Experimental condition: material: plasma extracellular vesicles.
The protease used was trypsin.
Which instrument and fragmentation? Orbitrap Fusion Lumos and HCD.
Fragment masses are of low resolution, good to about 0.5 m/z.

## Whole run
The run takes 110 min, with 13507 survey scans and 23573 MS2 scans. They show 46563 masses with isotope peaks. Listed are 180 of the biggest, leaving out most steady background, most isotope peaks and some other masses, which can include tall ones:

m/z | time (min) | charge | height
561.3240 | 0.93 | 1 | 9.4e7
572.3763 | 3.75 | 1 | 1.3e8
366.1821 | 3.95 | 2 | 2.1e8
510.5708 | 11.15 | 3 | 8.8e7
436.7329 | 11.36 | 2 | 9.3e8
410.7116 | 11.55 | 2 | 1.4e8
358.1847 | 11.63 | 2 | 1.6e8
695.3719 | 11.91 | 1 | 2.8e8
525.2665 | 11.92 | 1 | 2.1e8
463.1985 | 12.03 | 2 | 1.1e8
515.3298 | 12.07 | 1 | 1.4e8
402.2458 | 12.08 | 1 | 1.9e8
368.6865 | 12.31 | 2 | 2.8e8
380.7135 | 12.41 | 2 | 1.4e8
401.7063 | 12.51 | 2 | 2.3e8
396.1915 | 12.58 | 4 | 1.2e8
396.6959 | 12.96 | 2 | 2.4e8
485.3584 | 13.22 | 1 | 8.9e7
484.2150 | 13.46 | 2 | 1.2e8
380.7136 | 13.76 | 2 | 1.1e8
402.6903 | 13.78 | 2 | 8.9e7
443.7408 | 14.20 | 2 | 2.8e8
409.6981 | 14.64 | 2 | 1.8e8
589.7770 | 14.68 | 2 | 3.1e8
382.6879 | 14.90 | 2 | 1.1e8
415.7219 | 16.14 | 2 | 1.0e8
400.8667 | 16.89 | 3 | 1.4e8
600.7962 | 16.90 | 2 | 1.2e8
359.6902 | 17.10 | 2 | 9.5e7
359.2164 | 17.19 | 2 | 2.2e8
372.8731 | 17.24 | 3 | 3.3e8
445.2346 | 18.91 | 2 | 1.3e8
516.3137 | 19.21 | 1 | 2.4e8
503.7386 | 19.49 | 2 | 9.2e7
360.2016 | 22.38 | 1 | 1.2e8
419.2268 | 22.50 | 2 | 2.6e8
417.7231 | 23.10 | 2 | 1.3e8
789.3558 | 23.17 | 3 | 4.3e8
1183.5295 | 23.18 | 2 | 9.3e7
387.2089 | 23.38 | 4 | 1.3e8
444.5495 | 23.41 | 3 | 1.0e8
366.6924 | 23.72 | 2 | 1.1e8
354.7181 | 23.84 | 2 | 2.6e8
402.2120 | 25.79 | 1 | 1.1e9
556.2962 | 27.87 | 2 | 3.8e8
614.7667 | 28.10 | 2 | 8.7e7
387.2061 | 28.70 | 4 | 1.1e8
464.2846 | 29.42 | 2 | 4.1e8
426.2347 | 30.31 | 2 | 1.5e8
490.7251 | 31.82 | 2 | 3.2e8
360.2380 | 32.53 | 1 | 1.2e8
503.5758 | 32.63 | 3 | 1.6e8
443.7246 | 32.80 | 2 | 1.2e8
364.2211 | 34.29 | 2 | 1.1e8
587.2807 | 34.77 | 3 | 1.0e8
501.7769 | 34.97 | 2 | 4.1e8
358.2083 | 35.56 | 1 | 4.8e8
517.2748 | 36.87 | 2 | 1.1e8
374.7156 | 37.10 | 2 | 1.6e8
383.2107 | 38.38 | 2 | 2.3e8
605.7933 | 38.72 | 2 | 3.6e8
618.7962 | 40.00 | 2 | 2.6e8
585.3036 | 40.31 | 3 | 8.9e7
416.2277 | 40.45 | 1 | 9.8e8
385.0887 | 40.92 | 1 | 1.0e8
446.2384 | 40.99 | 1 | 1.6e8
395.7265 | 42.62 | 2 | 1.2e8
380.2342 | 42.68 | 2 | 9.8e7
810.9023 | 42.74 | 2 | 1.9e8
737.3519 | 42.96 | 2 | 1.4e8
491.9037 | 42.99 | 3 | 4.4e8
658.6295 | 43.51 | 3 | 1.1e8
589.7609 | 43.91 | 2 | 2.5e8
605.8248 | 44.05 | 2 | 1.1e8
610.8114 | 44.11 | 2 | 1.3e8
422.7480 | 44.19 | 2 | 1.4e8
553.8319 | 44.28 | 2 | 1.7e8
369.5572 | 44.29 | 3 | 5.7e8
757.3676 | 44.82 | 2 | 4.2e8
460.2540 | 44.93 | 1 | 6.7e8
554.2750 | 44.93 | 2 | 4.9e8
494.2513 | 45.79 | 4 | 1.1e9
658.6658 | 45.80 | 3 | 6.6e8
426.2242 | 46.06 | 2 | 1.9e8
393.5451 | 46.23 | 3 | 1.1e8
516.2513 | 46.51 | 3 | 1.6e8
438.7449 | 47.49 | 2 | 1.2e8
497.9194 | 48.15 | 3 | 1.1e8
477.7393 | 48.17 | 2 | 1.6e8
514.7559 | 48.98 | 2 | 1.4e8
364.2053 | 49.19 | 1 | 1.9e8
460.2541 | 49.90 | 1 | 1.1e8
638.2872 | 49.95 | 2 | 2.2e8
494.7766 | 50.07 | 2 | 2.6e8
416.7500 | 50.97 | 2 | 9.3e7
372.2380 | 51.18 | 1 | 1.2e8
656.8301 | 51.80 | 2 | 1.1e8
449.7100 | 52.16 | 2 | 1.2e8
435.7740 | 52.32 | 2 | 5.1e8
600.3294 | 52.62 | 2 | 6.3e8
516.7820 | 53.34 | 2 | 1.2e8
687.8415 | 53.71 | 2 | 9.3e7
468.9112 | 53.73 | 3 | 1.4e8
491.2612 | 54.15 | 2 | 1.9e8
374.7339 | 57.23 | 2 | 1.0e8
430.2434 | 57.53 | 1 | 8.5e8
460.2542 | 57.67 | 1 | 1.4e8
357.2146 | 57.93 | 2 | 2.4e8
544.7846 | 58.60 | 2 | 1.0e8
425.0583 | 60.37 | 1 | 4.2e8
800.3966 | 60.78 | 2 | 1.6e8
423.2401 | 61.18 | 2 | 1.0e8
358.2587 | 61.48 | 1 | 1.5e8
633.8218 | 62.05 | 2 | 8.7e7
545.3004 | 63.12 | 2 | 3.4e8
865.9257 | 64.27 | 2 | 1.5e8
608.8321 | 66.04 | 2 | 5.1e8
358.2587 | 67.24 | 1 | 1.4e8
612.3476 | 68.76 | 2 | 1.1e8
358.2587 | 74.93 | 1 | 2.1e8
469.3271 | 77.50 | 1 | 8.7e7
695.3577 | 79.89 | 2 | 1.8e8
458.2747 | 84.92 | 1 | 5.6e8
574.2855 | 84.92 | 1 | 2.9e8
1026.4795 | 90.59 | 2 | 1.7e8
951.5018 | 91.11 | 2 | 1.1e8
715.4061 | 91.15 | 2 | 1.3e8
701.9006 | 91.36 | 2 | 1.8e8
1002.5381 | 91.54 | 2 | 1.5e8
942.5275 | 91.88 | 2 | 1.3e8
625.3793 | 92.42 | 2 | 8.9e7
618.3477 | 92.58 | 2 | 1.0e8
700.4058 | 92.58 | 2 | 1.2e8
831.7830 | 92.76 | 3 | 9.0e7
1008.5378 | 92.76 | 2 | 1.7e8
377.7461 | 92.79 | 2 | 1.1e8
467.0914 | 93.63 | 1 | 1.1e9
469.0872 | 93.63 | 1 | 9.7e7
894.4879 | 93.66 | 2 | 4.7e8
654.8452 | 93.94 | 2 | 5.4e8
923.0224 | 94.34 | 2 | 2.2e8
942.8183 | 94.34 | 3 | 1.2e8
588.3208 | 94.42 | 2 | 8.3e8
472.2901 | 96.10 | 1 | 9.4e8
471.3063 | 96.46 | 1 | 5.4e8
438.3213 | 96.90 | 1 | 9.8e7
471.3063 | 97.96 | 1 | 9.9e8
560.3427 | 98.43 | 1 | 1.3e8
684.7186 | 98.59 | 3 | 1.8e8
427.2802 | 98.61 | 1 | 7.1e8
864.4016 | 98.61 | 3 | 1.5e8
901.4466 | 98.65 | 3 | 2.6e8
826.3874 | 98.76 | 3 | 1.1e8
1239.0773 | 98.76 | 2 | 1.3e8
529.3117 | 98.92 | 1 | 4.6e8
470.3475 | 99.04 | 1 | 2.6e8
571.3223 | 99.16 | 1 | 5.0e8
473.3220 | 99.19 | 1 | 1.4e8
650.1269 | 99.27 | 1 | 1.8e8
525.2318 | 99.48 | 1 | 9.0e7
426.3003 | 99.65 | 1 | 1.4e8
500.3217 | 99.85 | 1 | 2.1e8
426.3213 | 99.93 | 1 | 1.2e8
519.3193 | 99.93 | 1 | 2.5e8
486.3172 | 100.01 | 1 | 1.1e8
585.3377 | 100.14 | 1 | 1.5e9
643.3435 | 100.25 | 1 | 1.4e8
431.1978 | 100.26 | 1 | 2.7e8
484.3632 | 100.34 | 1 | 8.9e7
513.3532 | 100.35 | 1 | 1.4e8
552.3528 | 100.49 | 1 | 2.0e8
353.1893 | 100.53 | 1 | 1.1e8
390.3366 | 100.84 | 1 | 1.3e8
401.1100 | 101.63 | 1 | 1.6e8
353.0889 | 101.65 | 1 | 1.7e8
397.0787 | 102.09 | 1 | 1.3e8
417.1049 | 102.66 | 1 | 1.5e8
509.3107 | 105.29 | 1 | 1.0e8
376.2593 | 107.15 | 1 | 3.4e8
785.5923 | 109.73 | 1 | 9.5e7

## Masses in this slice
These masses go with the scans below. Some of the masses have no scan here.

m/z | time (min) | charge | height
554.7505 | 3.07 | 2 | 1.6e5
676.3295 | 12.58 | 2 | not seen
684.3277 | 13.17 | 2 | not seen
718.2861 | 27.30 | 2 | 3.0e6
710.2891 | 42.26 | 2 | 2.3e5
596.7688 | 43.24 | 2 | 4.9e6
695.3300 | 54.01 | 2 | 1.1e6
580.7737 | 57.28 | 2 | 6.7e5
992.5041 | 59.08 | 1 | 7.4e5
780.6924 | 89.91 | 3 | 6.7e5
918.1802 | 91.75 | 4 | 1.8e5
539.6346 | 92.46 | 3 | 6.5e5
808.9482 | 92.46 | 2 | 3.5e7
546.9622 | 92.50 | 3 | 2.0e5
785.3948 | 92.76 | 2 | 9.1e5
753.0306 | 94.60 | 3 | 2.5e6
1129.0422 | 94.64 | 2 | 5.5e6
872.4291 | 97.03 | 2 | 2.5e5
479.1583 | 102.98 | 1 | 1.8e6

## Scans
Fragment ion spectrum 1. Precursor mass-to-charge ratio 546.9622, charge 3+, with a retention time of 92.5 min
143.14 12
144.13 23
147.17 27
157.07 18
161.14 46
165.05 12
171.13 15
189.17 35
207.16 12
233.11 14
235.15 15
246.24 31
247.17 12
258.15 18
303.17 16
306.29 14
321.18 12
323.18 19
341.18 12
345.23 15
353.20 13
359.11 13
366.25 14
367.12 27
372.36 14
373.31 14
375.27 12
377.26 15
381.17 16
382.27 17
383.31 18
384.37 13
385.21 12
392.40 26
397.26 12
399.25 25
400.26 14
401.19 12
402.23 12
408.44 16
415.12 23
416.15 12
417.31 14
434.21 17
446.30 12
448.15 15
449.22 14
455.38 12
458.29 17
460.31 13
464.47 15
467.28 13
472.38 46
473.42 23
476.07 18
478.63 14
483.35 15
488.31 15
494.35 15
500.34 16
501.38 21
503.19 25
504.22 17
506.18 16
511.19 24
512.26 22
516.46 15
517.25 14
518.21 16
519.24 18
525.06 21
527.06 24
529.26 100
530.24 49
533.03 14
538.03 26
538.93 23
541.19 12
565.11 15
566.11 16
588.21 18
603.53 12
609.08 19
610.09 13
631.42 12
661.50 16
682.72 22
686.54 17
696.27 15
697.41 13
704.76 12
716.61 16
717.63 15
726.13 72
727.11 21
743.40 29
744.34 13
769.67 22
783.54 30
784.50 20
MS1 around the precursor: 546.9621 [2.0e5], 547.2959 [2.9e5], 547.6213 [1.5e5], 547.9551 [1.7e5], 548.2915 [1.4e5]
Annotation: no assignments
Putative peptide: unknown

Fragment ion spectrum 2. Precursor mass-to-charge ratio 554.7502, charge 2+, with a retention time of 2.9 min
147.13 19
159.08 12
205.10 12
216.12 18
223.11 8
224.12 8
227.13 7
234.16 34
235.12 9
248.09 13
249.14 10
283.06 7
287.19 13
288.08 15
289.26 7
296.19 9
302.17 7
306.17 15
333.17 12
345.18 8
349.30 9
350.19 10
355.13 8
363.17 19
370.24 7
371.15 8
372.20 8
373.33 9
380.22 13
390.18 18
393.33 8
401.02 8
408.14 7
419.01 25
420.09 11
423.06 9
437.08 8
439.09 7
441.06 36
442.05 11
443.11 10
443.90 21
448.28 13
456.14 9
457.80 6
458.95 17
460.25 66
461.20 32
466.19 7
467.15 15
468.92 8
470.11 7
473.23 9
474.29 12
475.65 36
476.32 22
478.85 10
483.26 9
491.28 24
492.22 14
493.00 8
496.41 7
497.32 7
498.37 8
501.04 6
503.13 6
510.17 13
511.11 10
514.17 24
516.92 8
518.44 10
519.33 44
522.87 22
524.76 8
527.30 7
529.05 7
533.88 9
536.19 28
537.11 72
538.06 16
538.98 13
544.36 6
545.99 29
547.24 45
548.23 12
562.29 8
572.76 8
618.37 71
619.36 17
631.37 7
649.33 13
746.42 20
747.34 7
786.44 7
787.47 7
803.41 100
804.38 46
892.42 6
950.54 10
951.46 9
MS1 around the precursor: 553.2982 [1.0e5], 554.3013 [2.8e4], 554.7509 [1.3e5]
Annotation:
147.13	y1
234.16	y2
460.25	y4
547.24	y5
618.37	y6
746.42	y7
803.41	y8
950.54	y9
475.65	y9++
519.33	y10++
159.08	b2
306.17	b3
491.28	b5
562.29	b6
649.33	b7
216.12	y2-H2O
786.44	y8-NH3
288.08	b3-H2O
473.23	b5-H2O
544.36	b6-H2O
631.37	b7-H2O
363.17	b4 or y3
545.99	parent-H2O++
548.23	y5 iso1
619.36	y6 iso1
747.34	y7 iso1
804.38	y8 iso1
Putative peptide: ASM[Oxidation]GQASPESK
Certainty: confident

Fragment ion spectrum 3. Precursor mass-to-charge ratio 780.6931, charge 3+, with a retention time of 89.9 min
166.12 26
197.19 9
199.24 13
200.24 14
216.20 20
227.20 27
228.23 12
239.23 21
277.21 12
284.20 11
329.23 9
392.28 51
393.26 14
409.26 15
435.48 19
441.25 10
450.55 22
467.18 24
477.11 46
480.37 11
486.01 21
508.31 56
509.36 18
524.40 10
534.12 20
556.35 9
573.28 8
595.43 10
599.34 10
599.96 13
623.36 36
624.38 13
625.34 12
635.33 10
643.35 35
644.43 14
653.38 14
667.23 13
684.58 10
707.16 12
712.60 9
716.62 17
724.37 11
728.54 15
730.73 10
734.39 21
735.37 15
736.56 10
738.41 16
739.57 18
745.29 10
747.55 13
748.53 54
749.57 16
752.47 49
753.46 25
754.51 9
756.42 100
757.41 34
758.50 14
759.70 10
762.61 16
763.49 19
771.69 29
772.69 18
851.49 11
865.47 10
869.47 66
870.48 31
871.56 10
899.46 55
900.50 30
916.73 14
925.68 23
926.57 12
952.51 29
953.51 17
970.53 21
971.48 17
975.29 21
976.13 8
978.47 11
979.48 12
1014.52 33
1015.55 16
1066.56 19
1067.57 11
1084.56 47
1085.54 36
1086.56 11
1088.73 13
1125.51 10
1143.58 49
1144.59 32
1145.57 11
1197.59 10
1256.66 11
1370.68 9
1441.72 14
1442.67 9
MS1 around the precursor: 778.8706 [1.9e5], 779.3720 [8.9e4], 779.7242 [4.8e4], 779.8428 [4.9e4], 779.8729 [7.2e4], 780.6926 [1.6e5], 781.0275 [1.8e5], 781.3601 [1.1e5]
Annotation:
166.12	y1
392.28	y3
899.46	y8
1014.52	y9
1143.58	y10
1256.66	y11
1370.68	y12
239.23	b2
441.25	b4
643.35	b6
756.42	b7
869.47	b8
435.48	b8++
970.53	b9
486.01	b9++
1084.56	b10
1197.59	b11
599.34	b11++
1441.72	b13
925.68	b17++
975.29	b18++
277.21	y2-H2O
738.41	b7-H2O
851.49	b8-H2O
952.51	b9-H2O
1066.56	b10-H2O
393.26	y3 iso1
644.43	b6 iso1
757.41	b7 iso1
870.48	b8 iso1
900.50	y8 iso1
953.51	b9-H2O iso1
971.48	b9 iso1
1015.55	y9 iso1
1067.57	b10-H2O iso1
1085.54	b10 iso1
1144.59	y10 iso1
1442.67	b13 iso1
Putative peptide: THSDSDILTNIEDPSSHVPEF
Certainty: confident

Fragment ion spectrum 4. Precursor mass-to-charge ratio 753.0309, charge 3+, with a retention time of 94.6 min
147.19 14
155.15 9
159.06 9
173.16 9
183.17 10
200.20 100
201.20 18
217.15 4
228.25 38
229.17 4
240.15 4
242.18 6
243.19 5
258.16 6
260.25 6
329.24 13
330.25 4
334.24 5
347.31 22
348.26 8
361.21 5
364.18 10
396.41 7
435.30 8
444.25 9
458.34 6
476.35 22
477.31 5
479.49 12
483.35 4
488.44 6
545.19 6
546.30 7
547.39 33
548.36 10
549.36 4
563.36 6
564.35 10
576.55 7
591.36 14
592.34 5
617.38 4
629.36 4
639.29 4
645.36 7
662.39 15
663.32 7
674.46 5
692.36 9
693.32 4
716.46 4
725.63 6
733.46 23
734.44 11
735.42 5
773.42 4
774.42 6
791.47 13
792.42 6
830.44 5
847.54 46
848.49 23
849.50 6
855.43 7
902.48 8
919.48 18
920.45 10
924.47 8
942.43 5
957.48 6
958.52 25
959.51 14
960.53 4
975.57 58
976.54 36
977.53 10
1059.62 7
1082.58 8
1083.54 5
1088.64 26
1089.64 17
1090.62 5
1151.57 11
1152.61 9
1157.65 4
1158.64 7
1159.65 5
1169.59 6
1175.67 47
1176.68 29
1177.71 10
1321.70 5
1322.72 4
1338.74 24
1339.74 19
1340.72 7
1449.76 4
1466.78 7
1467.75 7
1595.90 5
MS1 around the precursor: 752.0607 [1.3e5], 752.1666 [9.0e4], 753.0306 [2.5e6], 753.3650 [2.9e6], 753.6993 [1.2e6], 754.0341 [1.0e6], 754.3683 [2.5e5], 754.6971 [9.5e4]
Annotation:
147.19	y1
260.25	y2
347.31	y3
476.35	y4
547.39	y5
733.46	y6
847.54	y7
975.57	y8
488.44	y8++
1088.64	y9
1175.67	y10
1338.74	y11
1466.78	y12
1595.90	y13
228.25	b2
329.24	b3
444.25	b4
591.36	b5
662.39	b6
791.47	b7
919.48	b8
1082.58	b9
1169.59	b10
458.34	y4-H2O
716.46	y6-NH3
830.44	y7-NH3
957.48	y8-H2O
958.52	y8-NH3
1157.65	y10-H2O
1158.64	y10-NH3
1321.70	y11-NH3
1449.76	y12-NH3
645.36	b6-NH3
773.42	b7-H2O
774.42	b7-NH3
902.48	b8-NH3
1151.57	b10-H2O
200.20	a2
563.36	a5
159.06	imm. W
477.31	y4 iso1
548.36	y5 iso1
592.34	b5 iso1
663.32	b6 iso1
734.44	y6 iso1
792.42	b7 iso1
848.49	y7 iso1
920.45	b8 iso1
959.51	y8-NH3 iso1
976.54	y8 iso1
1083.54	b9 iso1
1089.64	y9 iso1
1152.61	b10-H2O iso1
1159.65	y10-NH3 iso1
1176.68	y10 iso1
1322.72	y11-NH3 iso1
1339.74	y11 iso1
1467.75	y12 iso1
Putative peptide: NITDFAEQYSIQNWAESIK
Certainty: confident

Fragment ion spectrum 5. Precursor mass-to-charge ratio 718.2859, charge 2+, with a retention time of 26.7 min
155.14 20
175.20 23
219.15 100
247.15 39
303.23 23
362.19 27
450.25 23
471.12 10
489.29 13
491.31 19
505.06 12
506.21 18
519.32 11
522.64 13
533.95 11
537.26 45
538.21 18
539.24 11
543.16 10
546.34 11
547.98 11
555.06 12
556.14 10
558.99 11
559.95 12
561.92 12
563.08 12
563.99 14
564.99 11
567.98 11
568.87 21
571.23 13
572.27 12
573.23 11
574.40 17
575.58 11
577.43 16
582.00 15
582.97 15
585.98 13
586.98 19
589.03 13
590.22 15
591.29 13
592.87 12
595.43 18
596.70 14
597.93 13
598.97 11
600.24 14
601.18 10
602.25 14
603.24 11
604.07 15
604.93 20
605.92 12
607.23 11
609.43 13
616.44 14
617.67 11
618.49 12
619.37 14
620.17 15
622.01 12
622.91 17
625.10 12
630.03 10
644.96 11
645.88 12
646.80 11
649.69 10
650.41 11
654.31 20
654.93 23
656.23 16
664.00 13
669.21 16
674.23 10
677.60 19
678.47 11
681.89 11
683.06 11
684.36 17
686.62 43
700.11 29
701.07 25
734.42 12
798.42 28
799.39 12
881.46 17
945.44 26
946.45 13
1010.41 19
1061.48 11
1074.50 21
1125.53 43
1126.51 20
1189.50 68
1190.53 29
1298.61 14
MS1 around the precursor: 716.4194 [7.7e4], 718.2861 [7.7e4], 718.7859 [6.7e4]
Annotation:
175.20	y1
303.23	y2
450.25	y3
537.26	y4
945.44	y7
1074.50	y8
1189.50	y9
595.43	y9++
644.96	y10++
247.15	b2
362.19	b3
491.31	b4
519.32	y4-H2O
219.15	a2
538.21	y4 iso1
946.45	y7 iso1
1190.53	y9 iso1
Putative peptide: M[Oxidation]VDEMNM[Dioxidation]SFQR
Certainty: leaning
Could also be: M[Oxidation]VDEM[Dioxidation]NMSFQR (doubtful)

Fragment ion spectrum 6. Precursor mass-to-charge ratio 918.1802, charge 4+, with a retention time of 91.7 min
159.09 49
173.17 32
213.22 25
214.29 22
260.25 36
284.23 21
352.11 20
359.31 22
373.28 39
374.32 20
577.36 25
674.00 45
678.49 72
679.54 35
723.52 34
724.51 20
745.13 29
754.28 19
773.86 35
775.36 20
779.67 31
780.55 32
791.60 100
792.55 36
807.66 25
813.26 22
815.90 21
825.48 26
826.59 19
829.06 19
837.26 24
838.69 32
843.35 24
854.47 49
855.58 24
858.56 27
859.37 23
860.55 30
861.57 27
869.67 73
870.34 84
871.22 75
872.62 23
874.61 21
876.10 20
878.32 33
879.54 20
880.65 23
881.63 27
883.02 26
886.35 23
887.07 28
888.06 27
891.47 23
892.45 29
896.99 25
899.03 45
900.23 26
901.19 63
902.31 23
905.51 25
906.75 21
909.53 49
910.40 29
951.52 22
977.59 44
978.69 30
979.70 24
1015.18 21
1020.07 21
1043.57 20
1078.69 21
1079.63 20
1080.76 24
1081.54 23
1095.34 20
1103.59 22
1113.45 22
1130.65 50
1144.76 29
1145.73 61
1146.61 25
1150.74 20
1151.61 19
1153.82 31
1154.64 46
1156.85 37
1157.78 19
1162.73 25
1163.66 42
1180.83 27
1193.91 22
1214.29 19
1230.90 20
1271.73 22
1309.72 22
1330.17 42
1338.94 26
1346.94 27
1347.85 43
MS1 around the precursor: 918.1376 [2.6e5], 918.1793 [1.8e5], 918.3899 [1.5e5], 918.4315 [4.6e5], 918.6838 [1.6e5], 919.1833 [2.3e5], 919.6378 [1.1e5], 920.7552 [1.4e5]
Annotation:
260.25	y2
359.31	y3
577.36	y5
678.49	y6
791.60	y7
977.59	y8
1078.69	y9
1193.91	y10
1347.85	y12
1095.34	y21++
1145.73	y22++
1043.57	b9
1130.65	b10
775.36	b22+++
807.66	b23+++
1113.45	b10-NH3
159.09	imm. W
679.54	y6 iso1
792.55	y7 iso1
978.69	y8 iso1
Putative peptide: QLNYQHSDGSYSTFGNHGGGNTPGN[Deamidated]TWLTAFVLK
Certainty: doubtful
Could also be: QLNYQHSDGSYSTFGNHGGGN[Deamidated]TPGNTWLTAFVLK (doubtful); QLNYQHSDGSYSTFGN[Deamidated]HGGGNTPGNTWLTAFVLK (doubtful); Q[Deamidated]LNYQHSDGSYSTFGNHGGGNTPGNTWLTAFVLK (doubtful)

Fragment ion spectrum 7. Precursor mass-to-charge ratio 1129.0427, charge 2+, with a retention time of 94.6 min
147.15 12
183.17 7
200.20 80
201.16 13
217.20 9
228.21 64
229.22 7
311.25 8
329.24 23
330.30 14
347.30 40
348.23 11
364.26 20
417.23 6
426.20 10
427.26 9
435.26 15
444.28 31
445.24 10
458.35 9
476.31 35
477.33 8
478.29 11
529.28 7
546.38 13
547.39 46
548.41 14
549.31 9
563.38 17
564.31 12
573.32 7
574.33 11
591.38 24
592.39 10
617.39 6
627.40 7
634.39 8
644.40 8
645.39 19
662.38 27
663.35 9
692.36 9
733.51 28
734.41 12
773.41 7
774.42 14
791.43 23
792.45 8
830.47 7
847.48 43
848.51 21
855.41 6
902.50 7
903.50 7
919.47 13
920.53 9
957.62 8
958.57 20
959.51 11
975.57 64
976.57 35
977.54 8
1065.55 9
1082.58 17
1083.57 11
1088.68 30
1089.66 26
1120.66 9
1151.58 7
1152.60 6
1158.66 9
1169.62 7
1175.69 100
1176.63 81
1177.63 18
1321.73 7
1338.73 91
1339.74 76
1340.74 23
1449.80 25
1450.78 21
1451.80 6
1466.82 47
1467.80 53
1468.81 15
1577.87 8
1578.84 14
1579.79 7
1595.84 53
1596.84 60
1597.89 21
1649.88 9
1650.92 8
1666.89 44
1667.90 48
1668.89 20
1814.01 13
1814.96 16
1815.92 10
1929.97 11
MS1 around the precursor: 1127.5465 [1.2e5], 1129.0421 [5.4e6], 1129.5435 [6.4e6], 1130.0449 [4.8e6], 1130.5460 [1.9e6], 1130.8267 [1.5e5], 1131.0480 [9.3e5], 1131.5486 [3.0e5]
The same neutral mass as scan 4, at another charge and at about the same time. The peaks in common include that scan's y6, y7, y8, y9, y10, y11, y12 and y13.
Annotation:
147.15	y1
347.30	y3
476.31	y4
547.39	y5
733.51	y6
847.48	y7
975.57	y8
1088.68	y9
1175.69	y10
1338.73	y11
1466.82	y12
1595.84	y13
1666.89	y14
1814.01	y15
228.21	b2
329.24	b3
444.28	b4
591.38	b5
662.38	b6
791.43	b7
919.47	b8
1082.58	b9
1169.62	b10
458.35	y4-H2O
529.28	y5-H2O
830.47	y7-NH3
957.62	y8-H2O
958.57	y8-NH3
1158.66	y10-NH3
1321.73	y11-NH3
1449.80	y12-NH3
1577.87	y13-H2O
1578.84	y13-NH3
1649.88	y14-NH3
311.25	b3-H2O
426.20	b4-H2O
573.32	b5-H2O
574.33	b5-NH3
644.40	b6-H2O
645.39	b6-NH3
773.41	b7-H2O
774.42	b7-NH3
902.50	b8-NH3
1065.55	b9-NH3
1151.58	b10-H2O
200.20	a2
563.38	a5
634.39	a6
445.24	b4 iso1
477.33	y4 iso1
548.41	y5 iso1
592.39	b5 iso1
663.35	b6 iso1
734.41	y6 iso1
792.45	b7 iso1
848.51	y7 iso1
920.53	b8 iso1
959.51	y8-NH3 iso1
976.57	y8 iso1
1083.57	b9 iso1
1089.66	y9 iso1
1176.63	y10 iso1
1339.74	y11 iso1
1450.78	y12-NH3 iso1
1467.80	y12 iso1
1579.79	y13-NH3 iso1
1596.84	y13 iso1
1650.92	y14-NH3 iso1
1667.90	y14 iso1
1814.96	y15 iso1
Putative peptide: NITDFAEQYSIQNWAESIK
Certainty: confident

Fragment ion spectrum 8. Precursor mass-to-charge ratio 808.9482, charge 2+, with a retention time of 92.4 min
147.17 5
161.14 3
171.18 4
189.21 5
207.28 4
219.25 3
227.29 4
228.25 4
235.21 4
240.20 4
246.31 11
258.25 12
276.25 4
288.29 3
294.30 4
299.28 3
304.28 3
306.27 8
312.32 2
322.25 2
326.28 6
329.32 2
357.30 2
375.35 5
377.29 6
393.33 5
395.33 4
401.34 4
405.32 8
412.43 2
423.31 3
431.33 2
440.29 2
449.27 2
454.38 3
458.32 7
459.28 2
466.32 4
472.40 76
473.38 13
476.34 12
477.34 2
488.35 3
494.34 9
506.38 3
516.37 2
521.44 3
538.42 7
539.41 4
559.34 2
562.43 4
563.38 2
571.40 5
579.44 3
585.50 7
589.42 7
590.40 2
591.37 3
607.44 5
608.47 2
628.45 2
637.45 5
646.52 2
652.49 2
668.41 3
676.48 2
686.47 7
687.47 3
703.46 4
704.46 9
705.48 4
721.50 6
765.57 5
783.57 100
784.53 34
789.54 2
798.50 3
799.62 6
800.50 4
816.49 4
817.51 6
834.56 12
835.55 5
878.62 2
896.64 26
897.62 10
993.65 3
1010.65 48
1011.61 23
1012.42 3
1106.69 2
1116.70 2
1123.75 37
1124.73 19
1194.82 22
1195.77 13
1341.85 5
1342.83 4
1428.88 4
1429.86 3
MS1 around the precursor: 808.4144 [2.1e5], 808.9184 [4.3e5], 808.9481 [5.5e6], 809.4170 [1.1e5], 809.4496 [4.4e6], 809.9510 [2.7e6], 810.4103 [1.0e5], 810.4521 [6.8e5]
Annotation:
147.17	y1
246.31	y2
375.35	y3
472.40	y4
585.50	y5
686.47	y6
783.57	y7
896.64	y8
1010.65	y9
1123.75	y10
1194.82	y11
1341.85	y12
1428.88	y13
189.21	b2
276.25	b3
423.31	b4
494.34	b5
607.44	b6
721.50	b7
834.56	b8
357.30	y3-H2O
454.38	y4-H2O
765.57	y7-H2O
878.62	y8-H2O
993.65	y9-NH3
171.18	b2-H2O
258.25	b3-H2O
405.32	b4-H2O
476.34	b5-H2O
589.42	b6-H2O
703.46	b7-H2O
704.46	b7-NH3
816.49	b8-H2O
817.51	b8-NH3
161.14	a2
395.33	a4
466.32	a5
579.44	a6
473.38	y4 iso1
608.47	b6 iso1
687.47	y6 iso1
705.48	b7-NH3 iso1
784.53	y7 iso1
835.55	b8 iso1
897.62	y8 iso1
1011.61	y9 iso1
1124.73	y10 iso1
1195.77	y11 iso1
1342.83	y12 iso1
1429.86	y13 iso1
Putative peptide: TSSFALNLPTLPEVK
Certainty: confident

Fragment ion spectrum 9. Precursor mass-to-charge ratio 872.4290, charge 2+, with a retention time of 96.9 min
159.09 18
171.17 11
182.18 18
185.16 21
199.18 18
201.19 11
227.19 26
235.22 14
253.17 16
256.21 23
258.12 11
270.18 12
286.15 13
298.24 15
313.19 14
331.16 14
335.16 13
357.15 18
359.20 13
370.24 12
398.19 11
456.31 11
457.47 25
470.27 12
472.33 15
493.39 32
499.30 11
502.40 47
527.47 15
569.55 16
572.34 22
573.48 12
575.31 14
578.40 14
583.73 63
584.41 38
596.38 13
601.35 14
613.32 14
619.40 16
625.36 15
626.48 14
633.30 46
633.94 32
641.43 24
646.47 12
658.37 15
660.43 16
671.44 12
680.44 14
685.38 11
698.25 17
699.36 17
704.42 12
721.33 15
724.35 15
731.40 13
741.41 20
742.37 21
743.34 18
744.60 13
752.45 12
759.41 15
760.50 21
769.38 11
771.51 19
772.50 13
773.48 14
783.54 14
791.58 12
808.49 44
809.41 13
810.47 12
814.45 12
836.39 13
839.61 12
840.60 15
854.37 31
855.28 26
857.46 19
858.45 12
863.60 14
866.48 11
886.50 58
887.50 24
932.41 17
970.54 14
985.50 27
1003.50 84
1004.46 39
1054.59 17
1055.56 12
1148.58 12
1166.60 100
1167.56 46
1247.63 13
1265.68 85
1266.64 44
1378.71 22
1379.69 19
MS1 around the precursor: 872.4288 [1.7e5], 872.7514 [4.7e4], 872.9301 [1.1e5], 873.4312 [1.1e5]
Annotation:
182.18	y1
253.17	y2
578.40	y5
741.41	y6
256.21	b3
456.31	b5
932.41	b9
1003.50	b10
1166.60	b11
1265.68	b12
1378.71	b13
235.22	y2-H2O
985.50	b10-H2O
1148.58	b11-H2O
1247.63	b12-H2O
863.60	parent-H2O++
1004.46	b10 iso1
1167.56	b11 iso1
1266.64	b12 iso1
1379.69	b13 iso1
Putative peptide: APSAEVEM[Oxidation]TAYVLLAY
Certainty: fairly confident
Could also be: AP[Oxidation]SAEVEMTAYVLLAY (doubtful)

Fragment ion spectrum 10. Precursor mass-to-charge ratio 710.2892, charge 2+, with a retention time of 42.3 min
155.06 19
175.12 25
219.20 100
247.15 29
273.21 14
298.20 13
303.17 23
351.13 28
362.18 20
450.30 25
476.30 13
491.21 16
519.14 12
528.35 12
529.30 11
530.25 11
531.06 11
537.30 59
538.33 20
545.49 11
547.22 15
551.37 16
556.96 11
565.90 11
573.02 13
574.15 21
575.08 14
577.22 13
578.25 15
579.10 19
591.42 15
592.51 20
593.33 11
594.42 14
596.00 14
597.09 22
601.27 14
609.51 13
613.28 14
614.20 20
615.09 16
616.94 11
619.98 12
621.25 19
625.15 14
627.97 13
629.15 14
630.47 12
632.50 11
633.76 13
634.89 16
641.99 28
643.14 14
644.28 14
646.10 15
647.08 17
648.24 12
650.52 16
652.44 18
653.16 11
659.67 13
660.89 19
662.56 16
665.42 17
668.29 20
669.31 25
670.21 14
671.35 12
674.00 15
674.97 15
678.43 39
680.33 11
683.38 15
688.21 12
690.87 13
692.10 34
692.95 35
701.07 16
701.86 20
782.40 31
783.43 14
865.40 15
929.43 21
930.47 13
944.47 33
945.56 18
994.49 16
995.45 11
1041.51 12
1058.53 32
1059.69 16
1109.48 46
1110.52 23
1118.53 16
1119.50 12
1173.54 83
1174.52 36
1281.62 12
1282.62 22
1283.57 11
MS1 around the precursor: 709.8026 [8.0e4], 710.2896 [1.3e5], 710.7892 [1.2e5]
Annotation:
175.12	y1
303.17	y2
450.30	y3
537.30	y4
668.29	y5
782.40	y6
929.43	y7
1058.53	y8
1173.54	y9
247.15	b2
362.18	b3
491.21	b4
219.20	a2
538.33	y4 iso1
783.43	y6 iso1
930.47	y7 iso1
1059.69	y8 iso1
1174.52	y9 iso1
Putative peptide: M[Oxidation]VDEM[Oxidation]NMSFQR
Certainty: confident

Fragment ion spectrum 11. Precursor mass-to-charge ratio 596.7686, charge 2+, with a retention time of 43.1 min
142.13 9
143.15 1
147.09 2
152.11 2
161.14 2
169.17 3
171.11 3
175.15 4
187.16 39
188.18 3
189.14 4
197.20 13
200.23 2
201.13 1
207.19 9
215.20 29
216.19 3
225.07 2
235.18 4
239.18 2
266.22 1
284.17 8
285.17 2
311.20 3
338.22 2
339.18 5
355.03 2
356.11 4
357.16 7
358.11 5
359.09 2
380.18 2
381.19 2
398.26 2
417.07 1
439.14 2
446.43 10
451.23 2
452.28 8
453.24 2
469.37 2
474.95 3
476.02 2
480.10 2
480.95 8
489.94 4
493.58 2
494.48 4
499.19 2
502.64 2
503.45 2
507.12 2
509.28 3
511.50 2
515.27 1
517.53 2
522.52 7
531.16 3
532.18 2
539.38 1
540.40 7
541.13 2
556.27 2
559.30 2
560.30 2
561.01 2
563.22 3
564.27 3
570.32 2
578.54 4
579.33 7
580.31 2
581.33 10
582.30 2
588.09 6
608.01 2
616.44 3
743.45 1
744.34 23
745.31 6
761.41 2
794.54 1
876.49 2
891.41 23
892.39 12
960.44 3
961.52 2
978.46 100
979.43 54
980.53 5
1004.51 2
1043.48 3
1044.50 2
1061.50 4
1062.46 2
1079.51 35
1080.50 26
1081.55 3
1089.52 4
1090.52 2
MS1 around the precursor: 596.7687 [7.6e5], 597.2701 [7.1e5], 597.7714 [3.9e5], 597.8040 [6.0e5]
Annotation:
175.15	y1
338.22	y2
452.28	y3
581.33	y4
744.34	y5
891.41	y6
446.43	y6++
978.46	y7
1079.51	y8
215.20	b2
563.22	y4-H2O
564.27	y4-NH3
960.44	y7-H2O
1061.50	y8-H2O
197.20	b2-H2O
284.17	b3-H2O
187.16	a2
453.24	y3 iso1
582.30	y4 iso1
745.31	y5 iso1
892.39	y6 iso1
979.43	y7 iso1
1080.50	y8 iso1
Putative peptide: ITSFM[Dioxidation]ENYR
Certainty: fairly confident

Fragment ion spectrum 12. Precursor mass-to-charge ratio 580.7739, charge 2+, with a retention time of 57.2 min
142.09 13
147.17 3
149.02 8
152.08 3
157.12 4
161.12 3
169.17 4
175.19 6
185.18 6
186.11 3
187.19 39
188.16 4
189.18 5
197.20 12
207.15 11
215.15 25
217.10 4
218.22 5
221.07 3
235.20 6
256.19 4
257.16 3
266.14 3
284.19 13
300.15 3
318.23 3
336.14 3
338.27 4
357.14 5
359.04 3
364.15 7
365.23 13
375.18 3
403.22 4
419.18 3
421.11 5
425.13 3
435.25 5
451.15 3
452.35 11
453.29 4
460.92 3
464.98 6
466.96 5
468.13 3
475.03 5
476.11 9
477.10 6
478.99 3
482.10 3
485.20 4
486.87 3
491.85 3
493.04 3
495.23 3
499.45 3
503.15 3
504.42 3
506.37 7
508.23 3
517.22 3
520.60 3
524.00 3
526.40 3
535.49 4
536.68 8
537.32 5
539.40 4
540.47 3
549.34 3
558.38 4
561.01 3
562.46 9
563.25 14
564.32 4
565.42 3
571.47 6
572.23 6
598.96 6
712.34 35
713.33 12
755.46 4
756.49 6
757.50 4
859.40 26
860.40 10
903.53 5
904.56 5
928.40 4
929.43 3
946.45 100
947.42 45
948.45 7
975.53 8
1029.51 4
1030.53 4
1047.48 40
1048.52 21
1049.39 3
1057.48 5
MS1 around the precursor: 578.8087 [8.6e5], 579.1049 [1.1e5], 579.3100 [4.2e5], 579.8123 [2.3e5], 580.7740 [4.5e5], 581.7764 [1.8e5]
Relative to scan 11, this peptide measures about 31.99 Da lighter. Recurring here: scan 11's b2, y1, y2 and y3. Shifted by that mass: scan 11's y5 to 712.34, y6 to 859.40, y7 to 946.45, y8 to 1047.48.
Annotation:
175.19	y1
338.27	y2
452.35	y3
712.34	y5
859.40	y6
946.45	y7
1047.48	y8
215.15	b2
157.12	y1-H2O
435.25	y3-NH3
563.25	y4-H2O
928.40	y7-H2O
1029.51	y8-H2O
197.20	b2-H2O
284.19	b3-H2O
187.19	a2
453.29	y3 iso1
713.33	y5 iso1
860.40	y6 iso1
947.42	y7 iso1
1048.52	y8 iso1
Putative peptide: ITSFMENYR
Certainty: confident

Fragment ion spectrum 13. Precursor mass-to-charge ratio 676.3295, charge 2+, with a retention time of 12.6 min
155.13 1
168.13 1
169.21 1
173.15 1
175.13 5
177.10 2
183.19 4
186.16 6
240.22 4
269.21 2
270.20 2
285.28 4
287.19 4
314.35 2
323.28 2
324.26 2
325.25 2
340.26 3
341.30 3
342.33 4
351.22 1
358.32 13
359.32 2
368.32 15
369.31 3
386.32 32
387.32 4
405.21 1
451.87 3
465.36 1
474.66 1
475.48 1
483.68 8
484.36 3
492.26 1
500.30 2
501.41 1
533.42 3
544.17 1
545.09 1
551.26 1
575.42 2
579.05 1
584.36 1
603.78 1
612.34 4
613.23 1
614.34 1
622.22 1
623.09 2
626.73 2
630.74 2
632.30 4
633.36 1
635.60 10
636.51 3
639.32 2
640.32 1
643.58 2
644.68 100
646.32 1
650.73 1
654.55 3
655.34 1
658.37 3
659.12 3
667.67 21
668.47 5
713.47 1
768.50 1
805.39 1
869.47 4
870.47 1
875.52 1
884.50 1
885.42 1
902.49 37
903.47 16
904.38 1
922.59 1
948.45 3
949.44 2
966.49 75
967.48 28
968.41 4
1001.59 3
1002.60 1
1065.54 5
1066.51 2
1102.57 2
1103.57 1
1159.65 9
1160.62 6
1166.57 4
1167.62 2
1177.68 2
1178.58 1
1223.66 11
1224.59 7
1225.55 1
Annotation:
175.13	y1
639.32	y5
869.47	y7
966.49	y8
483.68	y8++
1065.54	y9
533.42	y9++
1166.57	y10
1223.66	y11
612.34	y11++
186.16	b2
386.32	b4
948.45	y8-H2O
368.32	b4-H2O
1159.65	b11-H2O
358.32	a4
667.67	parent-H2O++
870.47	y7 iso1
967.48	y8 iso1
1066.51	y9 iso1
1167.62	y10 iso1
1224.59	y11 iso1
Putative peptide: KGTVPTEM[Oxidation]STER
Certainty: confident

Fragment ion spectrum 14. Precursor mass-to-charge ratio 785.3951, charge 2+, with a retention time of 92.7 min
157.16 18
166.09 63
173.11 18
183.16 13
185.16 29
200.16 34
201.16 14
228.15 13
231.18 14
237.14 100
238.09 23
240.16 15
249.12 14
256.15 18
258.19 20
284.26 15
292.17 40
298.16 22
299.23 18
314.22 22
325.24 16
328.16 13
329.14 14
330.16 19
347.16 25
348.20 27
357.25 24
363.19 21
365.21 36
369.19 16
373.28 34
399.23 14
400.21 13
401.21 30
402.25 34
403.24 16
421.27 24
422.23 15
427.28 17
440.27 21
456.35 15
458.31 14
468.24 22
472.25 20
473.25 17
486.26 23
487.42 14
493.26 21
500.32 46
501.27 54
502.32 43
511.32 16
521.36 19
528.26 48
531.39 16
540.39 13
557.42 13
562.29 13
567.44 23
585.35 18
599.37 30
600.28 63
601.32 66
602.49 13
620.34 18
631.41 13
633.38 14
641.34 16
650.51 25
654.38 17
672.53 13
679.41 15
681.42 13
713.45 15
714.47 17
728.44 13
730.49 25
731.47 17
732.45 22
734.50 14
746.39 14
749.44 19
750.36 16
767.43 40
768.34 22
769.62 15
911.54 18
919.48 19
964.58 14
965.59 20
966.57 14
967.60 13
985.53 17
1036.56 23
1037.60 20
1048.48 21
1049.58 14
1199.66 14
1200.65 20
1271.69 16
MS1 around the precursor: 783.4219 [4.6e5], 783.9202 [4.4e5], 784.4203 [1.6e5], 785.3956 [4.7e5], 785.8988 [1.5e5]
Annotation:
166.09	y1
237.14	y2
365.21	y3
528.26	y4
641.34	y5
728.44	y6
985.53	y9
256.15	b3
357.25	b4
486.26	b5
585.35	b6
347.16	y3-H2O
348.20	y3-NH3
468.24	b5-H2O
567.44	b6-H2O
654.38	b7-H2O
767.43	b8-H2O
911.54	b10-H2O
228.15	a3
458.31	a5
557.42	a6
Putative peptide: AALTEVSLGSIYQAM[Oxidation]
Certainty: confident

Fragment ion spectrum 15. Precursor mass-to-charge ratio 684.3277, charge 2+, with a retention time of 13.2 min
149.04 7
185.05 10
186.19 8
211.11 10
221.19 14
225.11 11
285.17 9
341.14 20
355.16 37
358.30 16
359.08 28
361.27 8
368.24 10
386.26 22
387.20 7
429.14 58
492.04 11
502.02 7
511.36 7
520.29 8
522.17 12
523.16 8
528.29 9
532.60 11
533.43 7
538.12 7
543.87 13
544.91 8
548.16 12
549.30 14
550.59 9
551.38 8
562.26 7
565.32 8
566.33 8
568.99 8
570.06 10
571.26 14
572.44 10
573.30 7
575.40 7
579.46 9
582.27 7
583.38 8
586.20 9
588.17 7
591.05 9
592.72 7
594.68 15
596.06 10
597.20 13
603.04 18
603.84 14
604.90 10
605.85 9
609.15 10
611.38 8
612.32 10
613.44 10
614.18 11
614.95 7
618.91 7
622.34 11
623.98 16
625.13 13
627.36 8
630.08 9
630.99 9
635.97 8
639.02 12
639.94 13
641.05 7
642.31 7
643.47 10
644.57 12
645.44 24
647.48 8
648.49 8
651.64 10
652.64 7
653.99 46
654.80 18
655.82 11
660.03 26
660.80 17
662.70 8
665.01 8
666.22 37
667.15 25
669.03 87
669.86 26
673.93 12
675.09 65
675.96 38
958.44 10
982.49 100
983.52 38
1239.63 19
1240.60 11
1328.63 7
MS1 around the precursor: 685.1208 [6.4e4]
Compared with scan 13, the neutral mass is about 16.00 Da heavier. Recurring here: scan 13's b4. Shifted by that mass: that scan's y8 to 982.49, y11 to 1239.63.
Annotation:
982.49	y8
1239.63	y11
386.26	b4
611.38	y11-H2O++
368.24	b4-H2O
566.33	b6-H2O
358.30	a4
492.04	y8++ or y4
675.09	parent-H2O++
983.52	y8 iso1
1240.60	y11 iso1
Putative peptide: KGTVPTEM[Dioxidation]STER
Certainty: fairly confident

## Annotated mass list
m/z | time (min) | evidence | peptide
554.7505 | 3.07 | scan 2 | ASM[Oxidation]GQASPESK
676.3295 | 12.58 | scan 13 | KGTVPTEM[Oxidation]STER
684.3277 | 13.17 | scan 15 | KGTVPTEM[Dioxidation]STER
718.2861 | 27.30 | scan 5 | M[Oxidation]VDEMNM[Dioxidation]SFQR (site uncertain)
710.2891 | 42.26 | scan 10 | M[Oxidation]VDEM[Oxidation]NMSFQR
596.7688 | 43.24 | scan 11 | ITSFM[Dioxidation]ENYR
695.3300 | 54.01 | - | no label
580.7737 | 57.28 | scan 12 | ITSFMENYR
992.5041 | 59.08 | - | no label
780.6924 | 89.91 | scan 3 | THSDSDILTNIEDPSSHVPEF
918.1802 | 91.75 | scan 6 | QLNYQHSDGSYSTFGNHGGGNTPGN[Deamidated]TWLTAFVLK (site uncertain)
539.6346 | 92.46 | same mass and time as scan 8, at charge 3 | TSSFALNLPTLPEVK
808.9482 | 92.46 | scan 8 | TSSFALNLPTLPEVK
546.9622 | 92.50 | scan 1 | no label
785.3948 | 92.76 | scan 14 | AALTEVSLGSIYQAM[Oxidation]
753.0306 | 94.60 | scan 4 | NITDFAEQYSIQNWAESIK
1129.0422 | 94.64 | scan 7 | NITDFAEQYSIQNWAESIK
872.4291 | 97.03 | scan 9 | APSAEVEM[Oxidation]TAYVLLAY (site uncertain)
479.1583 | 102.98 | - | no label